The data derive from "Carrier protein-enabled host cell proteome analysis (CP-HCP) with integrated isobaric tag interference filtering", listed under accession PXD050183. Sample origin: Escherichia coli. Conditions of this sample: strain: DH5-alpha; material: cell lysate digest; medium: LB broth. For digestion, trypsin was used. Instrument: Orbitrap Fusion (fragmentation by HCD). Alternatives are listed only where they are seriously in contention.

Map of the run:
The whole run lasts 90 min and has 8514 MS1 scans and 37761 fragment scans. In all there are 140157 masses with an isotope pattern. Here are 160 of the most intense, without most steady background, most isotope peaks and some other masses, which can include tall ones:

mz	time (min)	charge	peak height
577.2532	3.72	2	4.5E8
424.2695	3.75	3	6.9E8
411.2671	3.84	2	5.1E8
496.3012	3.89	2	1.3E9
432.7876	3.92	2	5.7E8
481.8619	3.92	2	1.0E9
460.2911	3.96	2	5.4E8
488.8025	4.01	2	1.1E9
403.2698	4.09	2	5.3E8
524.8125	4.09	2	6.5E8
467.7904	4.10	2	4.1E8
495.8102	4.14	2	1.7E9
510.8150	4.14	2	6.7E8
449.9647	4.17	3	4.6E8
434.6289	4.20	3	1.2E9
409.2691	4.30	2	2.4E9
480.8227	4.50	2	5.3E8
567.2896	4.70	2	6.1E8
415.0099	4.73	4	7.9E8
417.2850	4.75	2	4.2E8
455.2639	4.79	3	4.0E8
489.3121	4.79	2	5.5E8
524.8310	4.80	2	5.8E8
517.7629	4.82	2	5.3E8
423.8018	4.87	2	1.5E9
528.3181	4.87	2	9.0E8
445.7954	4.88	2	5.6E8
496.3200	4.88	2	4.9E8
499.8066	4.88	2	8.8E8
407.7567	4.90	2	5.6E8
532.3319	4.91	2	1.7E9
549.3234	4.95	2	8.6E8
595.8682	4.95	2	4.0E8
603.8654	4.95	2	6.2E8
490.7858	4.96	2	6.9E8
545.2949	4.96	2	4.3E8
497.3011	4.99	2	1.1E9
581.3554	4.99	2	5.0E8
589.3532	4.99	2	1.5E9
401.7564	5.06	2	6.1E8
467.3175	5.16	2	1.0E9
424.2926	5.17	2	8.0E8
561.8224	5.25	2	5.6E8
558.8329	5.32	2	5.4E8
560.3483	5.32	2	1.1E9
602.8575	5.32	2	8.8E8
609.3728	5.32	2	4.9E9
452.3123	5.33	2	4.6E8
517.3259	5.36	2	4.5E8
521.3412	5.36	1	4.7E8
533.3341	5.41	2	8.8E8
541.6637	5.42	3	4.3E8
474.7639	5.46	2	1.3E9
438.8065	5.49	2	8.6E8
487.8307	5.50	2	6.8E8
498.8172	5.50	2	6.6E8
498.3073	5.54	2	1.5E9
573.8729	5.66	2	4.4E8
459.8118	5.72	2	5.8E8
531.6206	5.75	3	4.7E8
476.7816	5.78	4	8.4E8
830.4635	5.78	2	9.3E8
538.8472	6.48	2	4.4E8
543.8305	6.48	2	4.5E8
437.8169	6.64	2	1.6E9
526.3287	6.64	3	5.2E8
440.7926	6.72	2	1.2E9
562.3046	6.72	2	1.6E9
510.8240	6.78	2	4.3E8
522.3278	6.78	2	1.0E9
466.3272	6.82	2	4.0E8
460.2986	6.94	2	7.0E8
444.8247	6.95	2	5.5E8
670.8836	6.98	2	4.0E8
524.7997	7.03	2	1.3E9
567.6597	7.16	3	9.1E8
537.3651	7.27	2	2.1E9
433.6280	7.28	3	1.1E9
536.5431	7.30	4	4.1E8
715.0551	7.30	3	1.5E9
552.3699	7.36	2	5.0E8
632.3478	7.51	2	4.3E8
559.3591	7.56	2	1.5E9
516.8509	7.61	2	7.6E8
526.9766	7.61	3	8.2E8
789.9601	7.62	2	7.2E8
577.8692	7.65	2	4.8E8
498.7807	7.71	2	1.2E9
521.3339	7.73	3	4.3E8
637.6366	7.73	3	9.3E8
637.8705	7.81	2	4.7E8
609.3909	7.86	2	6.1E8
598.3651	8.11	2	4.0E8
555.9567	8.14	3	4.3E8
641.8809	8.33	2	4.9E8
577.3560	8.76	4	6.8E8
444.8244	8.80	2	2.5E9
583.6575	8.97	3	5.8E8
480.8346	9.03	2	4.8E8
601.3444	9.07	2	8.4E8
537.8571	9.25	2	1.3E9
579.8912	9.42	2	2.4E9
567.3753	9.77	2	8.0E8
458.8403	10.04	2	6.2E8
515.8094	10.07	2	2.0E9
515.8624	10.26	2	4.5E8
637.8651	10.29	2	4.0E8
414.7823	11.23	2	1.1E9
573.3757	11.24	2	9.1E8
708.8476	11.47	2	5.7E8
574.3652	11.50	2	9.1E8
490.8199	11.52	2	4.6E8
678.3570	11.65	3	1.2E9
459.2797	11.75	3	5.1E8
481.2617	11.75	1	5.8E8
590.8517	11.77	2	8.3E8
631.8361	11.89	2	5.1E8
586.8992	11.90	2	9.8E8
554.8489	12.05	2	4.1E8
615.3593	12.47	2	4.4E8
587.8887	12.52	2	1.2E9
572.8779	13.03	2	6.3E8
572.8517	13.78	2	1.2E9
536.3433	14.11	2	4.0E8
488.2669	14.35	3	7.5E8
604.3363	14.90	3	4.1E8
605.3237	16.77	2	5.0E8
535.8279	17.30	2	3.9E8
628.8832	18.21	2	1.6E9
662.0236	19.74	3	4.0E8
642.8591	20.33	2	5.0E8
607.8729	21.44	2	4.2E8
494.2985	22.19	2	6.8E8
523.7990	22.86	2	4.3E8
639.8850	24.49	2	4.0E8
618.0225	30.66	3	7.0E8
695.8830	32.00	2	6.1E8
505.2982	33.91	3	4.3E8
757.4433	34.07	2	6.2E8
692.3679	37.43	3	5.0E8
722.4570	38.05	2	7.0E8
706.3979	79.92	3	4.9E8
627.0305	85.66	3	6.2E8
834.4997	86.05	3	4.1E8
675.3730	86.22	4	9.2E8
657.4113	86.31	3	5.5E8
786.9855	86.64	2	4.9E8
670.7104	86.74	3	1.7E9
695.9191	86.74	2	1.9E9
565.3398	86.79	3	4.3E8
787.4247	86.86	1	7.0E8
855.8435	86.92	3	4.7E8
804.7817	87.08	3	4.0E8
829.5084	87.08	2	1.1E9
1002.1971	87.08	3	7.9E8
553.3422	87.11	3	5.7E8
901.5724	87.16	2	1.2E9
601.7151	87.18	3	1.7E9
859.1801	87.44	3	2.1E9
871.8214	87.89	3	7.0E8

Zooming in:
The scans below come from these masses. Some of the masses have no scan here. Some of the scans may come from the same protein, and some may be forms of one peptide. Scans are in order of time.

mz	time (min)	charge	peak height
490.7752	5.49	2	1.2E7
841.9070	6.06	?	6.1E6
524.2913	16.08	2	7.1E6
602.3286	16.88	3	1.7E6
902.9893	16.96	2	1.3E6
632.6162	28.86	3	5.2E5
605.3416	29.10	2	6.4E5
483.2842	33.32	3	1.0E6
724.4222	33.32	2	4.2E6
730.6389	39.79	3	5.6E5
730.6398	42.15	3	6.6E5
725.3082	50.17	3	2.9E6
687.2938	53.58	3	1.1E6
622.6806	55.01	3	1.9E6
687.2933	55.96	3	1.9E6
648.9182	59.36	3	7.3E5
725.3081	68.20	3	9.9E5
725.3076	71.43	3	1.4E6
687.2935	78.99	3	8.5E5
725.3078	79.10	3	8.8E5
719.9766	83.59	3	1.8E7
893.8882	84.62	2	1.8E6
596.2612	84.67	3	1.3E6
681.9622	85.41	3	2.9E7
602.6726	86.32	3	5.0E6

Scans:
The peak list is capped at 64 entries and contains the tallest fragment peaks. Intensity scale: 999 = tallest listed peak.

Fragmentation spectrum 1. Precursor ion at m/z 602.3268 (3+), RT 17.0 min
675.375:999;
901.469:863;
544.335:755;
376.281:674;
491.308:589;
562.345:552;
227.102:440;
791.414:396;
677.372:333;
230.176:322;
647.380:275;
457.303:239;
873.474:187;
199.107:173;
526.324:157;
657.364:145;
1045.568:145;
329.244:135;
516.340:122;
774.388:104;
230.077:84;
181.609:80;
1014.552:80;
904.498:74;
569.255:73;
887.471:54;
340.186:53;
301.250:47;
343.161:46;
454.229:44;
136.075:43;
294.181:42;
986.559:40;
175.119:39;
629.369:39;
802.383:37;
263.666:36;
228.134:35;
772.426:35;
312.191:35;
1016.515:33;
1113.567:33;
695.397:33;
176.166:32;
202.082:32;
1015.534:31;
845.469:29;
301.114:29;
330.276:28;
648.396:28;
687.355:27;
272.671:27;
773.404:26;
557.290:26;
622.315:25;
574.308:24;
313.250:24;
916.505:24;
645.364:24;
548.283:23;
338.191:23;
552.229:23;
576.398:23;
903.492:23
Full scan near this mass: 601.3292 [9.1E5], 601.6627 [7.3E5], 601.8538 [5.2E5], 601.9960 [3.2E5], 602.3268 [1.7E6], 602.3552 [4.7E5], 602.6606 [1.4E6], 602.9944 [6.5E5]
Top hit: [TMT6plex]-VQSMPEINDADK[TMT6plex] (confidence 99%)
Fragment ions: y1 = 376.28, y2 = 491.31, y3 = 562.35, y4 = 677.37, y5 = 791.41, y6 = 904.50, b1 = 329.24, b2 = 457.30, b3 = 544.34, b4 = 675.38, b5 = 772.43, b6 = 901.47, b7 = 1014.55, y3-H2O 2+ = 272.67, y5-H2O = 773.40, y5-NH3 = 774.39, y6-NH3 = 887.47, y7-H2O = 1015.53, y7-NH3 = 1016.52, y8-NH3 = 1113.57, y8-NH3 2+ = 557.29, y9-H2O 2+ = 622.32, b3-H2O = 526.32, b4-H2O = 657.36, a1 = 301.25, a3 = 516.34, a4 = 647.38, a6 = 873.47, a7 = 986.56, int(PE-CO) = 199.11, int(ND-CO) = 202.08, int(PE) = 227.10, int(IN) = 228.13, int(ND) = 230.08, int(NDA) = 301.11, int(IND) = 343.16

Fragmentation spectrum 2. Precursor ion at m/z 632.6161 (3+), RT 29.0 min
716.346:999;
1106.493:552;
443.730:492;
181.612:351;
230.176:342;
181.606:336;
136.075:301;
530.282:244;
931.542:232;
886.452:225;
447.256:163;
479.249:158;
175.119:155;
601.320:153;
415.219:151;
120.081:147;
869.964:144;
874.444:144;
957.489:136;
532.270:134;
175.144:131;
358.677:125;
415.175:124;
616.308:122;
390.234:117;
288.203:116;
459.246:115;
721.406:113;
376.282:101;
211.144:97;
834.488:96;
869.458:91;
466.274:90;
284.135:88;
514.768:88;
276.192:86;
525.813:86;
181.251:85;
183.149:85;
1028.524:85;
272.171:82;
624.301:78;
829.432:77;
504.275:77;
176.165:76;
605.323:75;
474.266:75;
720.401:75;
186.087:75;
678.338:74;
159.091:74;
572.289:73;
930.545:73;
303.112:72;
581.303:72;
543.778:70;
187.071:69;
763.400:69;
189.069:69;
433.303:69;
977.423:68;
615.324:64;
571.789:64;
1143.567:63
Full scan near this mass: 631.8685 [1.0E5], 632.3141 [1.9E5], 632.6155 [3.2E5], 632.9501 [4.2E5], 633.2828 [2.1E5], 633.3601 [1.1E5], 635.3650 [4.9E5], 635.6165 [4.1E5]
Top hit: [TMT6plex]-NDAADLGAAGGMGGMGGMGG (confidence 90%)
Fragment ions: b2 = 459.25, b3 = 530.28, b4 = 601.32, b5 = 716.35, b6 = 829.43, b7 = 886.45, b8 = 957.49, b9 = 1028.52, y4-H2O = 303.11, int(AGG) = 186.09

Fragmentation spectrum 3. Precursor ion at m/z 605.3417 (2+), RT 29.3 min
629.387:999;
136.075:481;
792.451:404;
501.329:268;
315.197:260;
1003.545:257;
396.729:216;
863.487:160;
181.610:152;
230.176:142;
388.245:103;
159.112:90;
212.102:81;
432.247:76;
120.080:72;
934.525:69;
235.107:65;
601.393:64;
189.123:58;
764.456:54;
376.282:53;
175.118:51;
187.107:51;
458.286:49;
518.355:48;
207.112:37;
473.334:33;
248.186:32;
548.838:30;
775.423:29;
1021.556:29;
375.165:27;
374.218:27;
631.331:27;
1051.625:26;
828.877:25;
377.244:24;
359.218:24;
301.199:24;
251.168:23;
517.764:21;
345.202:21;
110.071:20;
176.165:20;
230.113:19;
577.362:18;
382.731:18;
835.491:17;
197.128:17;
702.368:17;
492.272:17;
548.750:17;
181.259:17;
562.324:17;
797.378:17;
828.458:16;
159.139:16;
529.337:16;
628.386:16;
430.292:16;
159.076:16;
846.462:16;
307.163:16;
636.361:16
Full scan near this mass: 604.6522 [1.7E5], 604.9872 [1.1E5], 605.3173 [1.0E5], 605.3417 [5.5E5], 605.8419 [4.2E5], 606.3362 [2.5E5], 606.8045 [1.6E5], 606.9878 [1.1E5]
Top hit: [TMT6plex]-SALQYAASVA (confidence 99%)
Fragment ions: y2 = 189.12, b2 = 388.25, b3 = 501.33, b4 = 629.39, b5 = 792.45, b6 = 863.49, b7 = 934.53, b8 = 1021.56, b5-NH3 = 775.42, b6-NH3 = 846.46, b8-H2O = 1003.55, a3 = 473.33, a4 = 601.39, a5 = 764.46, a6 = 835.49, int(AS) = 159.08, int(SV-CO) = 159.11, int(SV) = 187.11, int(YA-CO) = 207.11, int(AAS-H2O) = 212.10, int(AAS) = 230.11, int(YA) = 235.11, Imm-Y = 136.08

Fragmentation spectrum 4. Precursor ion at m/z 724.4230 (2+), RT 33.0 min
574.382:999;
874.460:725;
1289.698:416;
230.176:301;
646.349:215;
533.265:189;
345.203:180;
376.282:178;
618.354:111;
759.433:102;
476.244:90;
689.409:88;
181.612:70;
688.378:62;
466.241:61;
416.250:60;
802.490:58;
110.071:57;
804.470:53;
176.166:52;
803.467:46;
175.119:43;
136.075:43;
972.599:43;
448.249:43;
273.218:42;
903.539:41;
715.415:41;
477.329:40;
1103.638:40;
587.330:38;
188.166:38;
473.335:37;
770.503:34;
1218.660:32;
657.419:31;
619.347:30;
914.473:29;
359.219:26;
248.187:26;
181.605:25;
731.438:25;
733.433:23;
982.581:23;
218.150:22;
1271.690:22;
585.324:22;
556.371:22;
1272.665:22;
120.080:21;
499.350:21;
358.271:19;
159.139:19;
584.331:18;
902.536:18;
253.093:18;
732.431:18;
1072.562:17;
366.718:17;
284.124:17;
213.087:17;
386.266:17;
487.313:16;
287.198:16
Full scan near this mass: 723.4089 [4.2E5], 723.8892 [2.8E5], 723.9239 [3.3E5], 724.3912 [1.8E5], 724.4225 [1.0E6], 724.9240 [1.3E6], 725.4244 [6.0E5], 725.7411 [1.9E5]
Top hit: [TMT6plex]-DMGILDPTK[TMT6plex] (confidence 99%)
Fragment ions: y1 = 376.28, y2 = 477.33, y3 = 574.38, y4 = 689.41, y5 = 802.49, y7 = 972.60, y8 = 1103.64, b1 = 345.20, b2 = 476.24, b3 = 533.27, b4 = 646.35, b5 = 759.43, b6 = 874.46, b8 = 1072.56, y1-H2O = 358.27, y3-H2O = 556.37, a2 = 448.25, a4 = 618.35, a5 = 731.44, precursor-H2O 2+ = 715.42, int(DP) = 213.09

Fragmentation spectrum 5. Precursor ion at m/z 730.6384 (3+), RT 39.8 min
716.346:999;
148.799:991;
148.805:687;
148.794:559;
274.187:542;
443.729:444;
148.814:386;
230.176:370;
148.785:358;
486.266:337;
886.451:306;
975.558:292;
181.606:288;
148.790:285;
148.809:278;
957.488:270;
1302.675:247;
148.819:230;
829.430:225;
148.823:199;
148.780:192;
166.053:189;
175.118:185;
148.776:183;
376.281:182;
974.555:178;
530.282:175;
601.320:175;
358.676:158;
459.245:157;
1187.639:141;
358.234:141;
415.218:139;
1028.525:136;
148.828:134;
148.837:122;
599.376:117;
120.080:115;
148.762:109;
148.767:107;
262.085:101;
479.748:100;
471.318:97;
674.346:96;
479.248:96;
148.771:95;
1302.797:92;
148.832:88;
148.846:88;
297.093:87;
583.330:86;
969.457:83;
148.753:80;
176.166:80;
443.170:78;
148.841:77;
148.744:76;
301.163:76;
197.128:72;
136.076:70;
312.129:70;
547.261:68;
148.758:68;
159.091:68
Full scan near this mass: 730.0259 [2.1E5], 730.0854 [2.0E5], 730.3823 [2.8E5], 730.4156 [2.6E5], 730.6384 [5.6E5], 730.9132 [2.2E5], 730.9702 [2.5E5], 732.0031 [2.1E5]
Top hit: [TMT6plex]-NDAADLGAAGGM[Oxidation]GGMGGMGGMM[Oxidation] (confidence 20%); else [TMT6plex]-NDAADLGAAGGMGGMGGM[Oxidation]GGMM[Oxidation] (confidence 20%); else [TMT6plex]-NDAADLGAAGGMGGM[Oxidation]GGMGGMM[Oxidation] (confidence 20%); else [TMT6plex]-NDAADLGAAGGM[Oxidation]GGMGGMGGM[Oxidation]M (confidence 10%)
Fragment ions for the first candidate: y1 = 166.05, y2 = 297.09, b2 = 459.25, b3 = 530.28, b4 = 601.32, b5 = 716.35, b6 = 829.43, b7 = 886.45, b8 = 957.49, b9 = 1028.53, int(GGM[Oxidation]) = 262.09

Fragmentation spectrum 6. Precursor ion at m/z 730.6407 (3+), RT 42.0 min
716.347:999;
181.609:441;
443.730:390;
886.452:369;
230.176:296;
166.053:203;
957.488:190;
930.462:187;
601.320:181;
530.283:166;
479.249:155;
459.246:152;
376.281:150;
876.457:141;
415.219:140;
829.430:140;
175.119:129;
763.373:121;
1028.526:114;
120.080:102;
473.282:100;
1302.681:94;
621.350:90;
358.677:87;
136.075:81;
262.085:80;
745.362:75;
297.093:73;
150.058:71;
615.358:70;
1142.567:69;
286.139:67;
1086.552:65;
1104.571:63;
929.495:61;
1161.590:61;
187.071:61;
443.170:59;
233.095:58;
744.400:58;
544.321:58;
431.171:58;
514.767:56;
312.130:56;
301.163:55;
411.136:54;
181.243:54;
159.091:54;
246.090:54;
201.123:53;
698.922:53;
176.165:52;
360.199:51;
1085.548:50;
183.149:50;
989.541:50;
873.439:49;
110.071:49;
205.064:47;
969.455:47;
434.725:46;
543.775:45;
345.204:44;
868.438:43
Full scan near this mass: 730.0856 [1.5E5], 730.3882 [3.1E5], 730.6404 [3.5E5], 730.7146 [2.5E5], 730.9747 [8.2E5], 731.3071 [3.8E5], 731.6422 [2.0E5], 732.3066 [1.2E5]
Top hit: [TMT6plex]-NDAADLGAAGGM[Oxidation]GGMGGMGGMM[Oxidation] (confidence 25%); else [TMT6plex]-NDAADLGAAGGMGGMGGM[Oxidation]GGMM[Oxidation] (confidence 25%); else [TMT6plex]-NDAADLGAAGGMGGM[Oxidation]GGMGGMM[Oxidation] (confidence 25%); else [TMT6plex]-NDAADLGAAGGM[Oxidation]GGMGGMGGM[Oxidation]M (confidence 5%)
Fragment ions for the first candidate: y1 = 166.05, y2 = 297.09, y4 = 411.14, b2 = 459.25, b3 = 530.28, b4 = 601.32, b5 = 716.35, b6 = 829.43, b7 = 886.45, b8 = 957.49, b9 = 1028.53, b10 = 1085.55, b11 = 1142.57, y2-CH4SO = 233.10, b7-H2O = 868.44, a8 = 929.50, int(GGM) = 246.09, int(GGM[Oxidation]) = 262.09, int(DLG) = 286.14, b10 isotope = 1086.55

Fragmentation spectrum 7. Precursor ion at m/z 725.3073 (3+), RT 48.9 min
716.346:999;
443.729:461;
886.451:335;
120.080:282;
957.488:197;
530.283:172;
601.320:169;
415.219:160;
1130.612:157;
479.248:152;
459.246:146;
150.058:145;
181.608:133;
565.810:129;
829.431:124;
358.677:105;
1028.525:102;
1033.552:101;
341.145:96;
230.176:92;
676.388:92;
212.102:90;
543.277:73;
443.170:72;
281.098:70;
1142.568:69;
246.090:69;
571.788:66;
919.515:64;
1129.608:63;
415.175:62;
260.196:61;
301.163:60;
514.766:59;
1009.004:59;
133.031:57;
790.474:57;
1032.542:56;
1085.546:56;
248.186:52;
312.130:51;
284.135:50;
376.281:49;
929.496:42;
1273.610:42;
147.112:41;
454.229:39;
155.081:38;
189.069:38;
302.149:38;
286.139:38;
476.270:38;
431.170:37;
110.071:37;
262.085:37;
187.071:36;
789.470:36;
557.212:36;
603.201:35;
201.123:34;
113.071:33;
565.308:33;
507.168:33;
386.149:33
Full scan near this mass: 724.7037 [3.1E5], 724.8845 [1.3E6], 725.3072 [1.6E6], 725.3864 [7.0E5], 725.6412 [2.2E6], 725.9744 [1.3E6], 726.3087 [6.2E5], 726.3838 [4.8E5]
Top hit: [TMT6plex]-NDAADLGAAGGMGGMGGM[Oxidation]GGMM (confidence 45%); else [TMT6plex]-NDAADLGAAGGMGGM[Oxidation]GGMGGMM (confidence 40%)
Fragment ions for the first candidate: y1 = 150.06, y2 = 281.10, b2 = 459.25, b3 = 530.28, b4 = 601.32, b5 = 716.35, b6 = 829.43, b7 = 886.45, b8 = 957.49, b9 = 1028.53, b10 = 1085.55, b11 = 1142.57, b12 = 1273.61, a8 = 929.50, int(DA) = 187.07, int(GM) = 189.07, int(GGM) = 246.09, int(GGM[Oxidation]) = 262.09, int(DLG) = 286.14

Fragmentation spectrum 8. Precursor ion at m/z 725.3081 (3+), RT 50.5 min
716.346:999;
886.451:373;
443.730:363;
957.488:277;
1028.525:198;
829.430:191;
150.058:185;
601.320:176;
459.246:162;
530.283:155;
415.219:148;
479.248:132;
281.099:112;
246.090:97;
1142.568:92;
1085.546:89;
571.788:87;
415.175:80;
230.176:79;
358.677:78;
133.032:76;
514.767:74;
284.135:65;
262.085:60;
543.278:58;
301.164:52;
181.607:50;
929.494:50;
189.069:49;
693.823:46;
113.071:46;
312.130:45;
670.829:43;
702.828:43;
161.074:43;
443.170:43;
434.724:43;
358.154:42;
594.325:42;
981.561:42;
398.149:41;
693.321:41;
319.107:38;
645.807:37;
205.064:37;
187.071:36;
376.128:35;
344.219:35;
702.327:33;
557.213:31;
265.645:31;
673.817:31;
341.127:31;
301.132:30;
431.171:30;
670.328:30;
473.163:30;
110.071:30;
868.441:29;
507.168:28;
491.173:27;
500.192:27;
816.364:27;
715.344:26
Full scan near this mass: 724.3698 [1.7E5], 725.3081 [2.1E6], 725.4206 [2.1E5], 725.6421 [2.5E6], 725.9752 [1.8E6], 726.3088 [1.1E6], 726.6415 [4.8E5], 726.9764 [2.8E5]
Compared with scan 2, this peptide measures about 278.08 Da heavier. The peaks in common include scan 2's b2, b3, b4, b5, b6, b7, b8 and b9.
Top hit: [TMT6plex]-NDAADLGAAGGM[Oxidation]GGMGGMGGMM (confidence 90%)
Fragment ions: y1 = 150.06, y2 = 281.10, b1 = 344.22, b2 = 459.25, b3 = 530.28, b4 = 601.32, b5 = 716.35, b6 = 829.43, b7 = 886.45, b8 = 957.49, b9 = 1028.53, b10 = 1085.55, b11 = 1142.57, b7-H2O = 868.44, a8 = 929.49, int(GM-CO) = 161.07, int(DA) = 187.07, int(GM) = 189.07, int(GM[Oxidation]) = 205.06, int(GGM) = 246.09, int(GGM[Oxidation]) = 262.09, int(GGM[Oxidation]G) = 319.11

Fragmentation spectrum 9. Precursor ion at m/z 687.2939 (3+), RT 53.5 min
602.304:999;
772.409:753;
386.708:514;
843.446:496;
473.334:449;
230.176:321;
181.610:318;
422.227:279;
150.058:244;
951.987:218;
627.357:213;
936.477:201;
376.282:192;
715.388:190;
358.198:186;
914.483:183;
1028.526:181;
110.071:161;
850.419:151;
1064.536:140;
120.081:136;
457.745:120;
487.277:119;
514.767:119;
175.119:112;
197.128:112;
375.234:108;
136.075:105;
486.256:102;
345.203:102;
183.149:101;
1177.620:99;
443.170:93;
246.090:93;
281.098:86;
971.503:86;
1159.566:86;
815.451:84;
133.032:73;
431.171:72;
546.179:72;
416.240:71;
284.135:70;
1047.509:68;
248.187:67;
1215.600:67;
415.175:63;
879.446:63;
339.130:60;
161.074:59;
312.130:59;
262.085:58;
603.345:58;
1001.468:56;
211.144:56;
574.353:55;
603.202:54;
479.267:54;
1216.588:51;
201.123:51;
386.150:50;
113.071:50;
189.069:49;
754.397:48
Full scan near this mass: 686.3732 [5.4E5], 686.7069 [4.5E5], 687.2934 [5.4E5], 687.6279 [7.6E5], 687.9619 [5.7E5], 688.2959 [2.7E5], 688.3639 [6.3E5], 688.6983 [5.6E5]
Top hit: [TMT6plex]-DAADLGAAGGMGGM[Oxidation]GGMGGMM (confidence 50%); else [TMT6plex]-DAADLGAAGGMGGMGGM[Oxidation]GGMM (confidence 40%); else [TMT6plex]-DAADLGAAGGMGGMGGMGGM[Oxidation]M (confidence 5%)
Fragment ions for the first candidate: y1 = 150.06, y2 = 281.10, b1 = 345.20, b2 = 416.24, b3 = 487.28, b4 = 602.30, b5 = 715.39, b6 = 772.41, b7 = 843.45, b8 = 914.48, b9 = 971.50, b10 = 1028.53, b11 = 1159.57, b12 = 1216.59, b6-H2O = 754.40, a7 = 815.45, int(GGM) = 246.09, int(GGM[Oxidation]) = 262.09

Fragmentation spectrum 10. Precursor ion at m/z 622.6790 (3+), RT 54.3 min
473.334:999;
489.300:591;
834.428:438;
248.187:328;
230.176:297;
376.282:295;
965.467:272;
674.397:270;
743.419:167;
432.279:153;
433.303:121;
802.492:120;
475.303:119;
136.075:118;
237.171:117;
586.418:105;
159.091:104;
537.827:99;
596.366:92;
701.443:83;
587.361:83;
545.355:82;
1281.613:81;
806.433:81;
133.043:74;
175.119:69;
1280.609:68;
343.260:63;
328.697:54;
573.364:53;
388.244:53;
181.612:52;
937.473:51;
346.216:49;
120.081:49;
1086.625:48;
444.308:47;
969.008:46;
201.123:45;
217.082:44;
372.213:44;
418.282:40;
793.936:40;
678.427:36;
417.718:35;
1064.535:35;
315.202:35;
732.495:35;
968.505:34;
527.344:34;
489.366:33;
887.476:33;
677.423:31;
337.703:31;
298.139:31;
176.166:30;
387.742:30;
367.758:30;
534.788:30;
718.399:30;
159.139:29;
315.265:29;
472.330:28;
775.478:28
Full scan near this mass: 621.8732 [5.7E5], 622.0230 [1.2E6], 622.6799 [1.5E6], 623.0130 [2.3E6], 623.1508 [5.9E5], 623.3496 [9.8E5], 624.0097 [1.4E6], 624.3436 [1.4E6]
Top hit: [TMT6plex]-ITTEC[Carbamidomethyl]MVTDLPK[TMT6plex] (confidence 99%)
Fragment ions: y1 = 376.28, y2 = 473.33, y2 2+ = 237.17, y3 = 586.42, y4 = 701.44, y5 = 802.49, b1 = 343.26, b2 = 444.31, b3 = 545.36, b4 = 674.40, b5 = 834.43, b6 = 965.47, b7 = 1064.54, b9 = 1280.61, b3-H2O = 527.34, a1 = 315.27, a5 = 806.43, a6 = 937.47, int(VT) = 201.12, int(TD) = 217.08, Imm-C(cam) = 133.04, b9 isotope = 1281.61

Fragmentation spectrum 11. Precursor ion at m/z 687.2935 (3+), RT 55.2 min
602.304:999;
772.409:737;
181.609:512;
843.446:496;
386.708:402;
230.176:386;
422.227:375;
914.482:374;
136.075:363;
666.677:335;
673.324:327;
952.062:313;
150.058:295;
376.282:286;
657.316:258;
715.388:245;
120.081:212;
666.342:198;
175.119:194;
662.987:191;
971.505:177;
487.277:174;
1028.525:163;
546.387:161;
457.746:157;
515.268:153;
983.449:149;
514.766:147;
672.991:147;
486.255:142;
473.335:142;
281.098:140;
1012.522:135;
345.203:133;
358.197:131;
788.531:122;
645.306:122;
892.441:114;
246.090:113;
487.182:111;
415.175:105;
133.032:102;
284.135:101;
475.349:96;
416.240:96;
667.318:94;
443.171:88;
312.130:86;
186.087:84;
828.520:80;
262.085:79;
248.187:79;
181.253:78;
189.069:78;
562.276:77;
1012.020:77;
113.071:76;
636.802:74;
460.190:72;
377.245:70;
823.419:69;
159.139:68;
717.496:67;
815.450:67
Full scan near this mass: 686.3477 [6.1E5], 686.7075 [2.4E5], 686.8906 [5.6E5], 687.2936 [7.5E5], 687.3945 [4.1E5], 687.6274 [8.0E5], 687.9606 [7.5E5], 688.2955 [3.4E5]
Relative to scan 8, the neutral mass is about 114.04 Da lighter. The peaks in common include that scan's y1 and y2. Moved by the same mass: that scan's b2 to 345.20 (b1 here), b3 to 416.24 (b2 here), b4 to 487.28 (b3 here), b5 to 602.30 (b4 here), b6 to 715.39 (b5 here).
Top hit: [TMT6plex]-DAADLGAAGGM[Oxidation]GGMGGMGGMM (confidence 70%); else [TMT6plex]-DAADLGAAGGMGGM[Oxidation]GGMGGMM (confidence 15%); else [TMT6plex]-DAADLGAAGGMGGMGGM[Oxidation]GGMM (confidence 15%)
Fragment ions for the first candidate: y1 = 150.06, y2 = 281.10, b1 = 345.20, b2 = 416.24, b3 = 487.28, b4 = 602.30, b5 = 715.39, b6 = 772.41, b7 = 843.45, b8 = 914.48, b9 = 971.51, b10 = 1028.53, a7 = 815.45, int(AGG) = 186.09, int(GGM) = 246.09, int(GGM[Oxidation]) = 262.09

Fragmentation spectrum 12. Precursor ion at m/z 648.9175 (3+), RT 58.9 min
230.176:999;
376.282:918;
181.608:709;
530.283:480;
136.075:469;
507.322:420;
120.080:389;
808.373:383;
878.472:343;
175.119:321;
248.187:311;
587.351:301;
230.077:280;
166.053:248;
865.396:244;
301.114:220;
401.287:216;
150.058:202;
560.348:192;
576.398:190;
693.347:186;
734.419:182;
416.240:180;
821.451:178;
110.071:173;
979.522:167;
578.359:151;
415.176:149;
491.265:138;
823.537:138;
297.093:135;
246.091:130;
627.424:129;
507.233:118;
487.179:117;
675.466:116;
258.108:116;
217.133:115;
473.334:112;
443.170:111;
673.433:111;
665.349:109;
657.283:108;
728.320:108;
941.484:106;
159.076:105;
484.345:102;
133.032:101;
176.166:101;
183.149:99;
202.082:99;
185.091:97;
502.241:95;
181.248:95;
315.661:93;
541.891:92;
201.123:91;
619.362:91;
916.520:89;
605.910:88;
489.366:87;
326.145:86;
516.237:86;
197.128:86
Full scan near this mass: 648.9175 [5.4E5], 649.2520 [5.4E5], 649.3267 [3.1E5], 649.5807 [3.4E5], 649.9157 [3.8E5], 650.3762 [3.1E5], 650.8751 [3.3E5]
Top hit: NDAADLGAAGGMGGMGGMGGM[Oxidation]M (confidence 45%); else NDAADLGAAGGMGGMGGMGGMM[Oxidation] (confidence 20%); else NDAADLGAAGGM[Oxidation]GGMGGMGGMM (confidence 5%); else NDAADLGAAGGMGGM[Oxidation]GGMGGMM (confidence 5%)
Fragment ions for the first candidate: y1 = 150.06, y2 = 297.09, b2 = 230.08, b3 = 301.11, b5 = 487.18, b7 = 657.28, b8 = 728.32, a2 = 202.08

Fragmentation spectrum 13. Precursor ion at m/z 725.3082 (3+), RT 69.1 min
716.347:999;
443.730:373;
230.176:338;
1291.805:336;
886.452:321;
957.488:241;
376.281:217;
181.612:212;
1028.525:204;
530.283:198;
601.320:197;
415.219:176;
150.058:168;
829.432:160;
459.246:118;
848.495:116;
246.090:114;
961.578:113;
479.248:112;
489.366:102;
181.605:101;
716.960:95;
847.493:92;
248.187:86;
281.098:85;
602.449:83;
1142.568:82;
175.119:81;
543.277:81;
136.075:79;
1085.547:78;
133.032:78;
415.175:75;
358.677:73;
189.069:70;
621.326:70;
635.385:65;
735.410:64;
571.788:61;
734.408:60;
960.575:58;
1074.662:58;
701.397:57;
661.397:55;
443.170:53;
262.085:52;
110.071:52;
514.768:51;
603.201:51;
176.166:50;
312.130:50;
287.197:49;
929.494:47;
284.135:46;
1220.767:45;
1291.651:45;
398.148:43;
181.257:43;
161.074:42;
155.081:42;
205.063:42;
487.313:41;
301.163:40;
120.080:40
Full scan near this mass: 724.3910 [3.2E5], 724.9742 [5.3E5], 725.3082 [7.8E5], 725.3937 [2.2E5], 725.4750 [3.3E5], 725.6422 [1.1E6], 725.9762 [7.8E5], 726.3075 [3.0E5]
Top hit: [TMT6plex]-NDAADLGAAGGMGGMGGM[Oxidation]GGMM (confidence 30%); else [TMT6plex]-NDAADLGAAGGMGGM[Oxidation]GGMGGMM (confidence 30%); else [TMT6plex]-NDAADLGAAGGM[Oxidation]GGMGGMGGMM (confidence 30%)
Fragment ions for the first candidate: y1 = 150.06, y2 = 281.10, b2 = 459.25, b3 = 530.28, b4 = 601.32, b5 = 716.35, b6 = 829.43, b7 = 886.45, b8 = 957.49, b9 = 1028.53, b10 = 1085.55, b11 = 1142.57, a8 = 929.49, int(GGM) = 246.09, int(GGM[Oxidation]) = 262.09

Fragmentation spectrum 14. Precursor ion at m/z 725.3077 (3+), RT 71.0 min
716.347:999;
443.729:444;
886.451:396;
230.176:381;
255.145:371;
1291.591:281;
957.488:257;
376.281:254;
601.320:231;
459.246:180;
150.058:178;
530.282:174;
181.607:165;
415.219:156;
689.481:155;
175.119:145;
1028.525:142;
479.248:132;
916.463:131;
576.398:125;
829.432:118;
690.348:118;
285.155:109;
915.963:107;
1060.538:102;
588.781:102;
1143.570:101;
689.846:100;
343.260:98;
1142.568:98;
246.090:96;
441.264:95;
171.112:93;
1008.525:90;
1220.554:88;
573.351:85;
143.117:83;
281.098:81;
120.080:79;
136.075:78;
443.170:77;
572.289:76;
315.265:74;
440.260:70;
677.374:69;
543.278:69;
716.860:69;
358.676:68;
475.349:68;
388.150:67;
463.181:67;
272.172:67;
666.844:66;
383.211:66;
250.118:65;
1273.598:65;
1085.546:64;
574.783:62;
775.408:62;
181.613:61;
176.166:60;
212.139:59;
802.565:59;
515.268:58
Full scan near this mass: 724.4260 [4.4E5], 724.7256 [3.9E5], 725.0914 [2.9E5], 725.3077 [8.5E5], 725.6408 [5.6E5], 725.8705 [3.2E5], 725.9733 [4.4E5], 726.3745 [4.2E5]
Top hit: [TMT6plex]-NDAADLGAAGGMGGMGGM[Oxidation]GGMM (confidence 35%); else [TMT6plex]-NDAADLGAAGGMGGM[Oxidation]GGMGGMM (confidence 35%); else [TMT6plex]-NDAADLGAAGGM[Oxidation]GGMGGMGGMM (confidence 20%); else [TMT6plex]-NDAADLGAAGGMGGMGGMGGM[Oxidation]M (confidence 5%)
Fragment ions for the first candidate: y1 = 150.06, y2 = 281.10, b2 = 459.25, b3 = 530.28, b4 = 601.32, b5 = 716.35, b6 = 829.43, b7 = 886.45, b8 = 957.49, b9 = 1028.53, b10 = 1085.55, b11 = 1142.57, b12 = 1273.60, int(GGM) = 246.09, b11 isotope = 1143.57

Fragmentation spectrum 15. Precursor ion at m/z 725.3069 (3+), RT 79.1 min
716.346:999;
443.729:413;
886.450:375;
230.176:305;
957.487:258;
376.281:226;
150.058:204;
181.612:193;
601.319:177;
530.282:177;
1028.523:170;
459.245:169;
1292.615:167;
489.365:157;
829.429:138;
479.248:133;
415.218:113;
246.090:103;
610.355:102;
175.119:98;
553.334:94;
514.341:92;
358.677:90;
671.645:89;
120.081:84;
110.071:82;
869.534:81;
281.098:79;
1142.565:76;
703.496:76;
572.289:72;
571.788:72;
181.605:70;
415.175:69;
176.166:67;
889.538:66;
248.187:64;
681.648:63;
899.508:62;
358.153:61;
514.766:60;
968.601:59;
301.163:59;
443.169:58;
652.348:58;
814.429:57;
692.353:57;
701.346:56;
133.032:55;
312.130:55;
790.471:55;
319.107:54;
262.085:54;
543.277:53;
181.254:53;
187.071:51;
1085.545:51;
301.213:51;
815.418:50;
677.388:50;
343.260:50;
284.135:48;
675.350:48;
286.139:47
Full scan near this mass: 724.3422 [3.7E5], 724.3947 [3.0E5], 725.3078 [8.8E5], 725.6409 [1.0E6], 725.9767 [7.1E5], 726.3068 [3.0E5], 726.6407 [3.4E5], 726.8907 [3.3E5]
Top hit: [TMT6plex]-NDAADLGAAGGMGGMGGM[Oxidation]GGMM (confidence 30%); else [TMT6plex]-NDAADLGAAGGMGGM[Oxidation]GGMGGMM (confidence 30%); else [TMT6plex]-NDAADLGAAGGM[Oxidation]GGMGGMGGMM (confidence 30%)
Fragment ions for the first candidate: y1 = 150.06, y2 = 281.10, b2 = 459.25, b3 = 530.28, b4 = 601.32, b5 = 716.35, b6 = 829.43, b7 = 886.45, b8 = 957.49, b9 = 1028.52, b10 = 1085.55, b11 = 1142.57, int(GGM) = 246.09, int(GGM[Oxidation]) = 262.09, int(DLG) = 286.14, int(GGM[Oxidation]G) = 319.11

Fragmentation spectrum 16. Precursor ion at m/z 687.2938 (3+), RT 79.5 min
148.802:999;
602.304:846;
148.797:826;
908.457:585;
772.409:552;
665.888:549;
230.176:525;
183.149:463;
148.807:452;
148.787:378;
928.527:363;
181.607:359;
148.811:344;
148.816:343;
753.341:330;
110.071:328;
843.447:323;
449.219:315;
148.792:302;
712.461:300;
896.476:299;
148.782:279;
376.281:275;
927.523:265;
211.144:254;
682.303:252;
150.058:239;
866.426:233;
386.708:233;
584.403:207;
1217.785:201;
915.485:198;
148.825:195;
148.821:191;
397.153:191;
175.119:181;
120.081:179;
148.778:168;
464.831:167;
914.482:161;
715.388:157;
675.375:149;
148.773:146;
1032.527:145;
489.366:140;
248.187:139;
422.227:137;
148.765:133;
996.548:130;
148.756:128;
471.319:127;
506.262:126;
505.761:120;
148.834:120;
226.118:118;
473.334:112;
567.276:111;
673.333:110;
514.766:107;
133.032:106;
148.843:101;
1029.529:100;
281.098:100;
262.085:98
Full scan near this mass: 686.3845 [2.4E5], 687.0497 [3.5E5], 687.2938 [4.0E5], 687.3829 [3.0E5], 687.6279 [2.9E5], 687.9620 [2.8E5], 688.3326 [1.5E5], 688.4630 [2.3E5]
Top hit: [TMT6plex]-DAADLGAAGGMGGMGGM[Oxidation]GGMM (confidence 30%); else [TMT6plex]-DAADLGAAGGMGGM[Oxidation]GGMGGMM (confidence 30%); else [TMT6plex]-DAADLGAAGGM[Oxidation]GGMGGMGGMM (confidence 25%); else [TMT6plex]-DAADLGAAGGMGGMGGMGGM[Oxidation]M (confidence 5%)
Fragment ions for the first candidate: y1 = 150.06, y2 = 281.10, b4 = 602.30, b5 = 715.39, b6 = 772.41, b7 = 843.45, b8 = 914.48, b8-H2O = 896.48

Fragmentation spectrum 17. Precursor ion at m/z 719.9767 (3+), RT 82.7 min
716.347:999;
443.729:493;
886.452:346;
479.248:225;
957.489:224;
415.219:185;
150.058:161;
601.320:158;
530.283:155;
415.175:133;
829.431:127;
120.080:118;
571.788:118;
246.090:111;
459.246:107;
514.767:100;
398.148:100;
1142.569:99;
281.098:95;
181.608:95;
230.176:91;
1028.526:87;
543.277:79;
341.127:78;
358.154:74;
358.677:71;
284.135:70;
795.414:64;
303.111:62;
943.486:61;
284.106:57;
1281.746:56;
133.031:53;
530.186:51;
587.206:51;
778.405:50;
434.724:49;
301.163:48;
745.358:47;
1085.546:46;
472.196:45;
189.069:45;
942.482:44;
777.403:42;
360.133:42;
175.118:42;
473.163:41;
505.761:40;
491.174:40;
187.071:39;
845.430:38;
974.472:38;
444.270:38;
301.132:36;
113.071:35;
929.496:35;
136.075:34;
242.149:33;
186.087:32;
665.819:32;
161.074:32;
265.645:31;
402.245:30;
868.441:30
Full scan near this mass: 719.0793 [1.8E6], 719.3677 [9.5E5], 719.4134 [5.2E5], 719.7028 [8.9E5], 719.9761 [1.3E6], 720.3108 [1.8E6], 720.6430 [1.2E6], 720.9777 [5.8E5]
Relative to scan 8, this peptide measures about 15.99 Da lighter. Recurring here: that scan's b6, b7, b8, b9, b10, b11, y1 and y2.
Top hit: [TMT6plex]-NDAADLGAAGGMGGMGGMGGMM (confidence 99%)
Fragment ions: y1 = 150.06, y2 = 281.10, b2 = 459.25, b3 = 530.28, b4 = 601.32, b5 = 716.35, b6 = 829.43, b7 = 886.45, b8 = 957.49, b9 = 1028.53, b10 = 1085.55, b11 = 1142.57, b7-H2O = 868.44, a8 = 929.50, int(GM-CO) = 161.07, int(AGG) = 186.09, int(DA) = 187.07, int(GM) = 189.07, int(LGA) = 242.15, int(GGM) = 246.09, int(GGMG) = 303.11

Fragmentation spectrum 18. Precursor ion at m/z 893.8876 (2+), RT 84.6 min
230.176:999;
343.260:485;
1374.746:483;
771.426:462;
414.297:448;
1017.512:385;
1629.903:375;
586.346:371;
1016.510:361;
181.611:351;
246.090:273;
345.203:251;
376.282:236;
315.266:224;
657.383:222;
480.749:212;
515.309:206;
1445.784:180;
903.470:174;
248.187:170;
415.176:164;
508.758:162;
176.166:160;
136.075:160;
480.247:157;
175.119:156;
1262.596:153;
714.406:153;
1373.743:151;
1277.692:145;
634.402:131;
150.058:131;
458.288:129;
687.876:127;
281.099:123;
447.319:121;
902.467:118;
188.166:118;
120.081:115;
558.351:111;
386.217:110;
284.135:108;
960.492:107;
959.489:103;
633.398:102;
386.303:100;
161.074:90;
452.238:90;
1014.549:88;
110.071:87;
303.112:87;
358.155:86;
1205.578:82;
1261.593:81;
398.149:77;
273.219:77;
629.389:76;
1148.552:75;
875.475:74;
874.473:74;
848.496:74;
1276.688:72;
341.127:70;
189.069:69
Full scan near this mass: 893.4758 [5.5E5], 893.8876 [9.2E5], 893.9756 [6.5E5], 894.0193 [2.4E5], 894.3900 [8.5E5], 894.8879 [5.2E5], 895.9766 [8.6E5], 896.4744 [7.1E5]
Against scan 17, the neutral mass is about 371.15 Da lighter. Shared peaks include scan 17's y1 and y2. Moved by the same mass: scan 17's b5 to 345.20 (b1 here), b6 to 458.29 (b2 here), b7 to 515.31 (b3 here), b8 to 586.35 (b4 here), b9 to 657.38 (b5 here).
Top hit: [TMT6plex]-DLGAAGGMGGMGGMGGMM (confidence 99%)
Fragment ions: y1 = 150.06, y2 = 281.10, b1 = 345.20, b2 = 458.29, b3 = 515.31, b4 = 586.35, b5 = 657.38, b6 = 714.41, b7 = 771.43, b8 = 902.47, b9 = 959.49, b10 = 1016.51, b13 = 1261.59, a4 = 558.35, a5 = 629.39, a8 = 874.47, int(GGM) = 246.09, int(GGMG) = 303.11, a8 isotope = 875.48, b9 isotope = 960.49, b10 isotope = 1017.51

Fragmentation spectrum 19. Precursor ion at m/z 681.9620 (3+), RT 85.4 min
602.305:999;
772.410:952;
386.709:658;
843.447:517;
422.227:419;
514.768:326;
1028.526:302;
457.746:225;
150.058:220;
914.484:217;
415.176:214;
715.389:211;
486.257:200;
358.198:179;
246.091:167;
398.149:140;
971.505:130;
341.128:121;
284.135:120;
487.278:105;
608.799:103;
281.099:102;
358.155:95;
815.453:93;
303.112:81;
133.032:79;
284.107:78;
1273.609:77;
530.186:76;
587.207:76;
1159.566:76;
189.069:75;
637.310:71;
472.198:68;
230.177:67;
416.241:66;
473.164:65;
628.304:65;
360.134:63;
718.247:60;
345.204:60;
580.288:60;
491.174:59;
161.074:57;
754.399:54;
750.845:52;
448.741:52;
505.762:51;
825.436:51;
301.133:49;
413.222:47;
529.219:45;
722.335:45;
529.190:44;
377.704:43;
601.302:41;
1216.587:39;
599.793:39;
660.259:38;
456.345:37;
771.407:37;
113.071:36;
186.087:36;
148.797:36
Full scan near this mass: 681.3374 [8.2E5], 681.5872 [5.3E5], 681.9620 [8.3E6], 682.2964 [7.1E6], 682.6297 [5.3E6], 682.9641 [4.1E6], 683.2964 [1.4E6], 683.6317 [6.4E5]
Compared with scan 17, the neutral mass is about 114.04 Da lighter. The peaks in common include that scan's y1 and y2. Shifted by that mass: scan 17's b2 to 345.20 (b1 here), b3 to 416.24 (b2 here), b4 to 487.28 (b3 here), b5 to 602.31 (b4 here), b6 to 715.39 (b5 here).
Top hit: [TMT6plex]-DAADLGAAGGMGGMGGMGGMM (confidence 99%)
Fragment ions: y1 = 150.06, y2 = 281.10, b1 = 345.20, b2 = 416.24, b3 = 487.28, b4 = 602.31, b5 = 715.39, b6 = 772.41, b7 = 843.45, b8 = 914.48, b9 = 971.51, b10 = 1028.53, b11 = 1159.57, b12 = 1216.59, b13 = 1273.61, b6-H2O = 754.40, b7-H2O = 825.44, a7 = 815.45, int(GM-CO) = 161.07, int(AGG) = 186.09, int(GM) = 189.07, int(GGM) = 246.09, int(GGMG) = 303.11

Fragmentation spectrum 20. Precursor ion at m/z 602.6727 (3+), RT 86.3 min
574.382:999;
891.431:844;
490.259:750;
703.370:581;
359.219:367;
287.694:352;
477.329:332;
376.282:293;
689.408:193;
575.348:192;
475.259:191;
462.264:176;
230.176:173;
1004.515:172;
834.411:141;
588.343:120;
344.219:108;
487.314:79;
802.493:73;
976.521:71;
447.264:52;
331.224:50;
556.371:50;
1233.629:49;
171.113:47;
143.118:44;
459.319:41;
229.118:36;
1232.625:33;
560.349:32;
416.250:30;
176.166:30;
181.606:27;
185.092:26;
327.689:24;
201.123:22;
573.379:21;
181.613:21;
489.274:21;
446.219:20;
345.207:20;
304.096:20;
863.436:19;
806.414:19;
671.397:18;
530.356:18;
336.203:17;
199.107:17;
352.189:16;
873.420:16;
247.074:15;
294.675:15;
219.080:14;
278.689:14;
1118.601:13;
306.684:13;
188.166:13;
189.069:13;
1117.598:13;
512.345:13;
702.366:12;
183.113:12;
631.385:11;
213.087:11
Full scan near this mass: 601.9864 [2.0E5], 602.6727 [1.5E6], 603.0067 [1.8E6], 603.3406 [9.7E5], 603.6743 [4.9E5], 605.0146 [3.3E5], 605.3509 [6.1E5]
Against scan 4, this peptide measures about 358.16 Da heavier. Shared peaks include that scan's y1, y2, y3, y4 and y5. Moved by the same mass: that scan's b1 to 703.37 (b4 here), b2 to 834.41 (b5 here), b3 to 891.43 (b6 here), b4 to 1004.52 (b7 here), b5 to 1117.60 (b8 here).
Top hit: [TMT6plex]-NMIDMGILDPTK[TMT6plex] (confidence 99%)
Fragment ions: y1 = 376.28, y2 = 477.33, y3 = 574.38, y3 2+ = 287.69, y4 = 689.41, y4 2+ = 345.21, y5 = 802.49, b1 = 344.22, b2 = 475.26, b3 = 588.34, b4 = 703.37, b5 = 834.41, b6 = 891.43, b7 = 1004.52, b8 = 1117.60, b9 = 1232.63, y2-H2O = 459.32, y3-H2O = 556.37, y3-H2O 2+ = 278.69, y4-H2O = 671.40, y4-H2O 2+ = 336.20, b6-H2O = 873.42, a2 = 447.26, a3 = 560.35, a5 = 806.41, a6 = 863.44, a7 = 976.52, int(GI-CO) = 143.12, int(GI) = 171.11, int(DP-CO) = 185.09, int(MG) = 189.07, int(PT) = 199.11, int(ID-CO) = 201.12, int(DP) = 213.09, int(DM-CO) = 219.08, int(ID) = 229.12, int(DM) = 247.07, int(DMG) = 304.10, b8 isotope = 1118.60, b9 isotope = 1233.63

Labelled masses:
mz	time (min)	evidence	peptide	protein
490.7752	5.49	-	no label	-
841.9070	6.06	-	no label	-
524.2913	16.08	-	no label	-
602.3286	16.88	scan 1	[TMT6plex]-VQSMPEINDADK[TMT6plex]	bamA
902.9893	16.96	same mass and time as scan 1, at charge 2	[TMT6plex]-VQSMPEINDADK[TMT6plex]	bamA
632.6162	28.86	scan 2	[TMT6plex]-NDAADLGAAGGMGGMGGMGG	groEL
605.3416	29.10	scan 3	[TMT6plex]-SALQYAASVA	groEL
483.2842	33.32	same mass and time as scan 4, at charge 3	[TMT6plex]-DMGILDPTK[TMT6plex]	groEL
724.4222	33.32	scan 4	[TMT6plex]-DMGILDPTK[TMT6plex]	groEL
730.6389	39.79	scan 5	[TMT6plex]-NDAADLGAAGGM[Oxidation]GGMGGMGGMM[Oxidation] (only a guess)	groEL, if the peptide is right
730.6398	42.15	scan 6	[TMT6plex]-NDAADLGAAGGM[Oxidation]GGMGGMGGMM[Oxidation] (site uncertain)	groEL
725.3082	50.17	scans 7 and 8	[TMT6plex]-NDAADLGAAGGM[Oxidation]GGMGGMGGMM	groEL
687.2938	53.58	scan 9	[TMT6plex]-DAADLGAAGGMGGM[Oxidation]GGMGGMM (site uncertain)	groEL
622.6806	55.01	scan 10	[TMT6plex]-ITTEC[Carbamidomethyl]MVTDLPK[TMT6plex]	groEL
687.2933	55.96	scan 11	[TMT6plex]-DAADLGAAGGM[Oxidation]GGMGGMGGMM (site uncertain)	groEL
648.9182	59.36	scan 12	NDAADLGAAGGMGGMGGMGGM[Oxidation]M (only a guess)	groEL, if the peptide is right
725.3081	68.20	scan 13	[TMT6plex]-NDAADLGAAGGMGGMGGM[Oxidation]GGMM (site uncertain)	groEL
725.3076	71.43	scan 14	[TMT6plex]-NDAADLGAAGGMGGMGGM[Oxidation]GGMM (site uncertain)	groEL
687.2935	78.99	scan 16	[TMT6plex]-DAADLGAAGGMGGMGGM[Oxidation]GGMM (site uncertain)	groEL
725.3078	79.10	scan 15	[TMT6plex]-NDAADLGAAGGMGGMGGM[Oxidation]GGMM (site uncertain)	groEL
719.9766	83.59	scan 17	[TMT6plex]-NDAADLGAAGGMGGMGGMGGMM	groEL
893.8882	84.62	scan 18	[TMT6plex]-DLGAAGGMGGMGGMGGMM	groEL
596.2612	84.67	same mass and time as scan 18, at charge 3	[TMT6plex]-DLGAAGGMGGMGGMGGMM	groEL
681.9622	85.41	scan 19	[TMT6plex]-DAADLGAAGGMGGMGGMGGMM	groEL
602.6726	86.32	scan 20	[TMT6plex]-NMIDMGILDPTK[TMT6plex]	groEL

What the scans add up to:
- Scans 2, 3, 4, 6, 7, 8, 9, 10, 11, 13, 14, 15, 16, 17, 18, 19 and 20: 8 peptides of Chaperonin GroEL (groEL, P0A6F7). These scans cover residues 487-498, 502-511 and 515-548 of its 548 residues. Scans 5 and 12 may belong here too.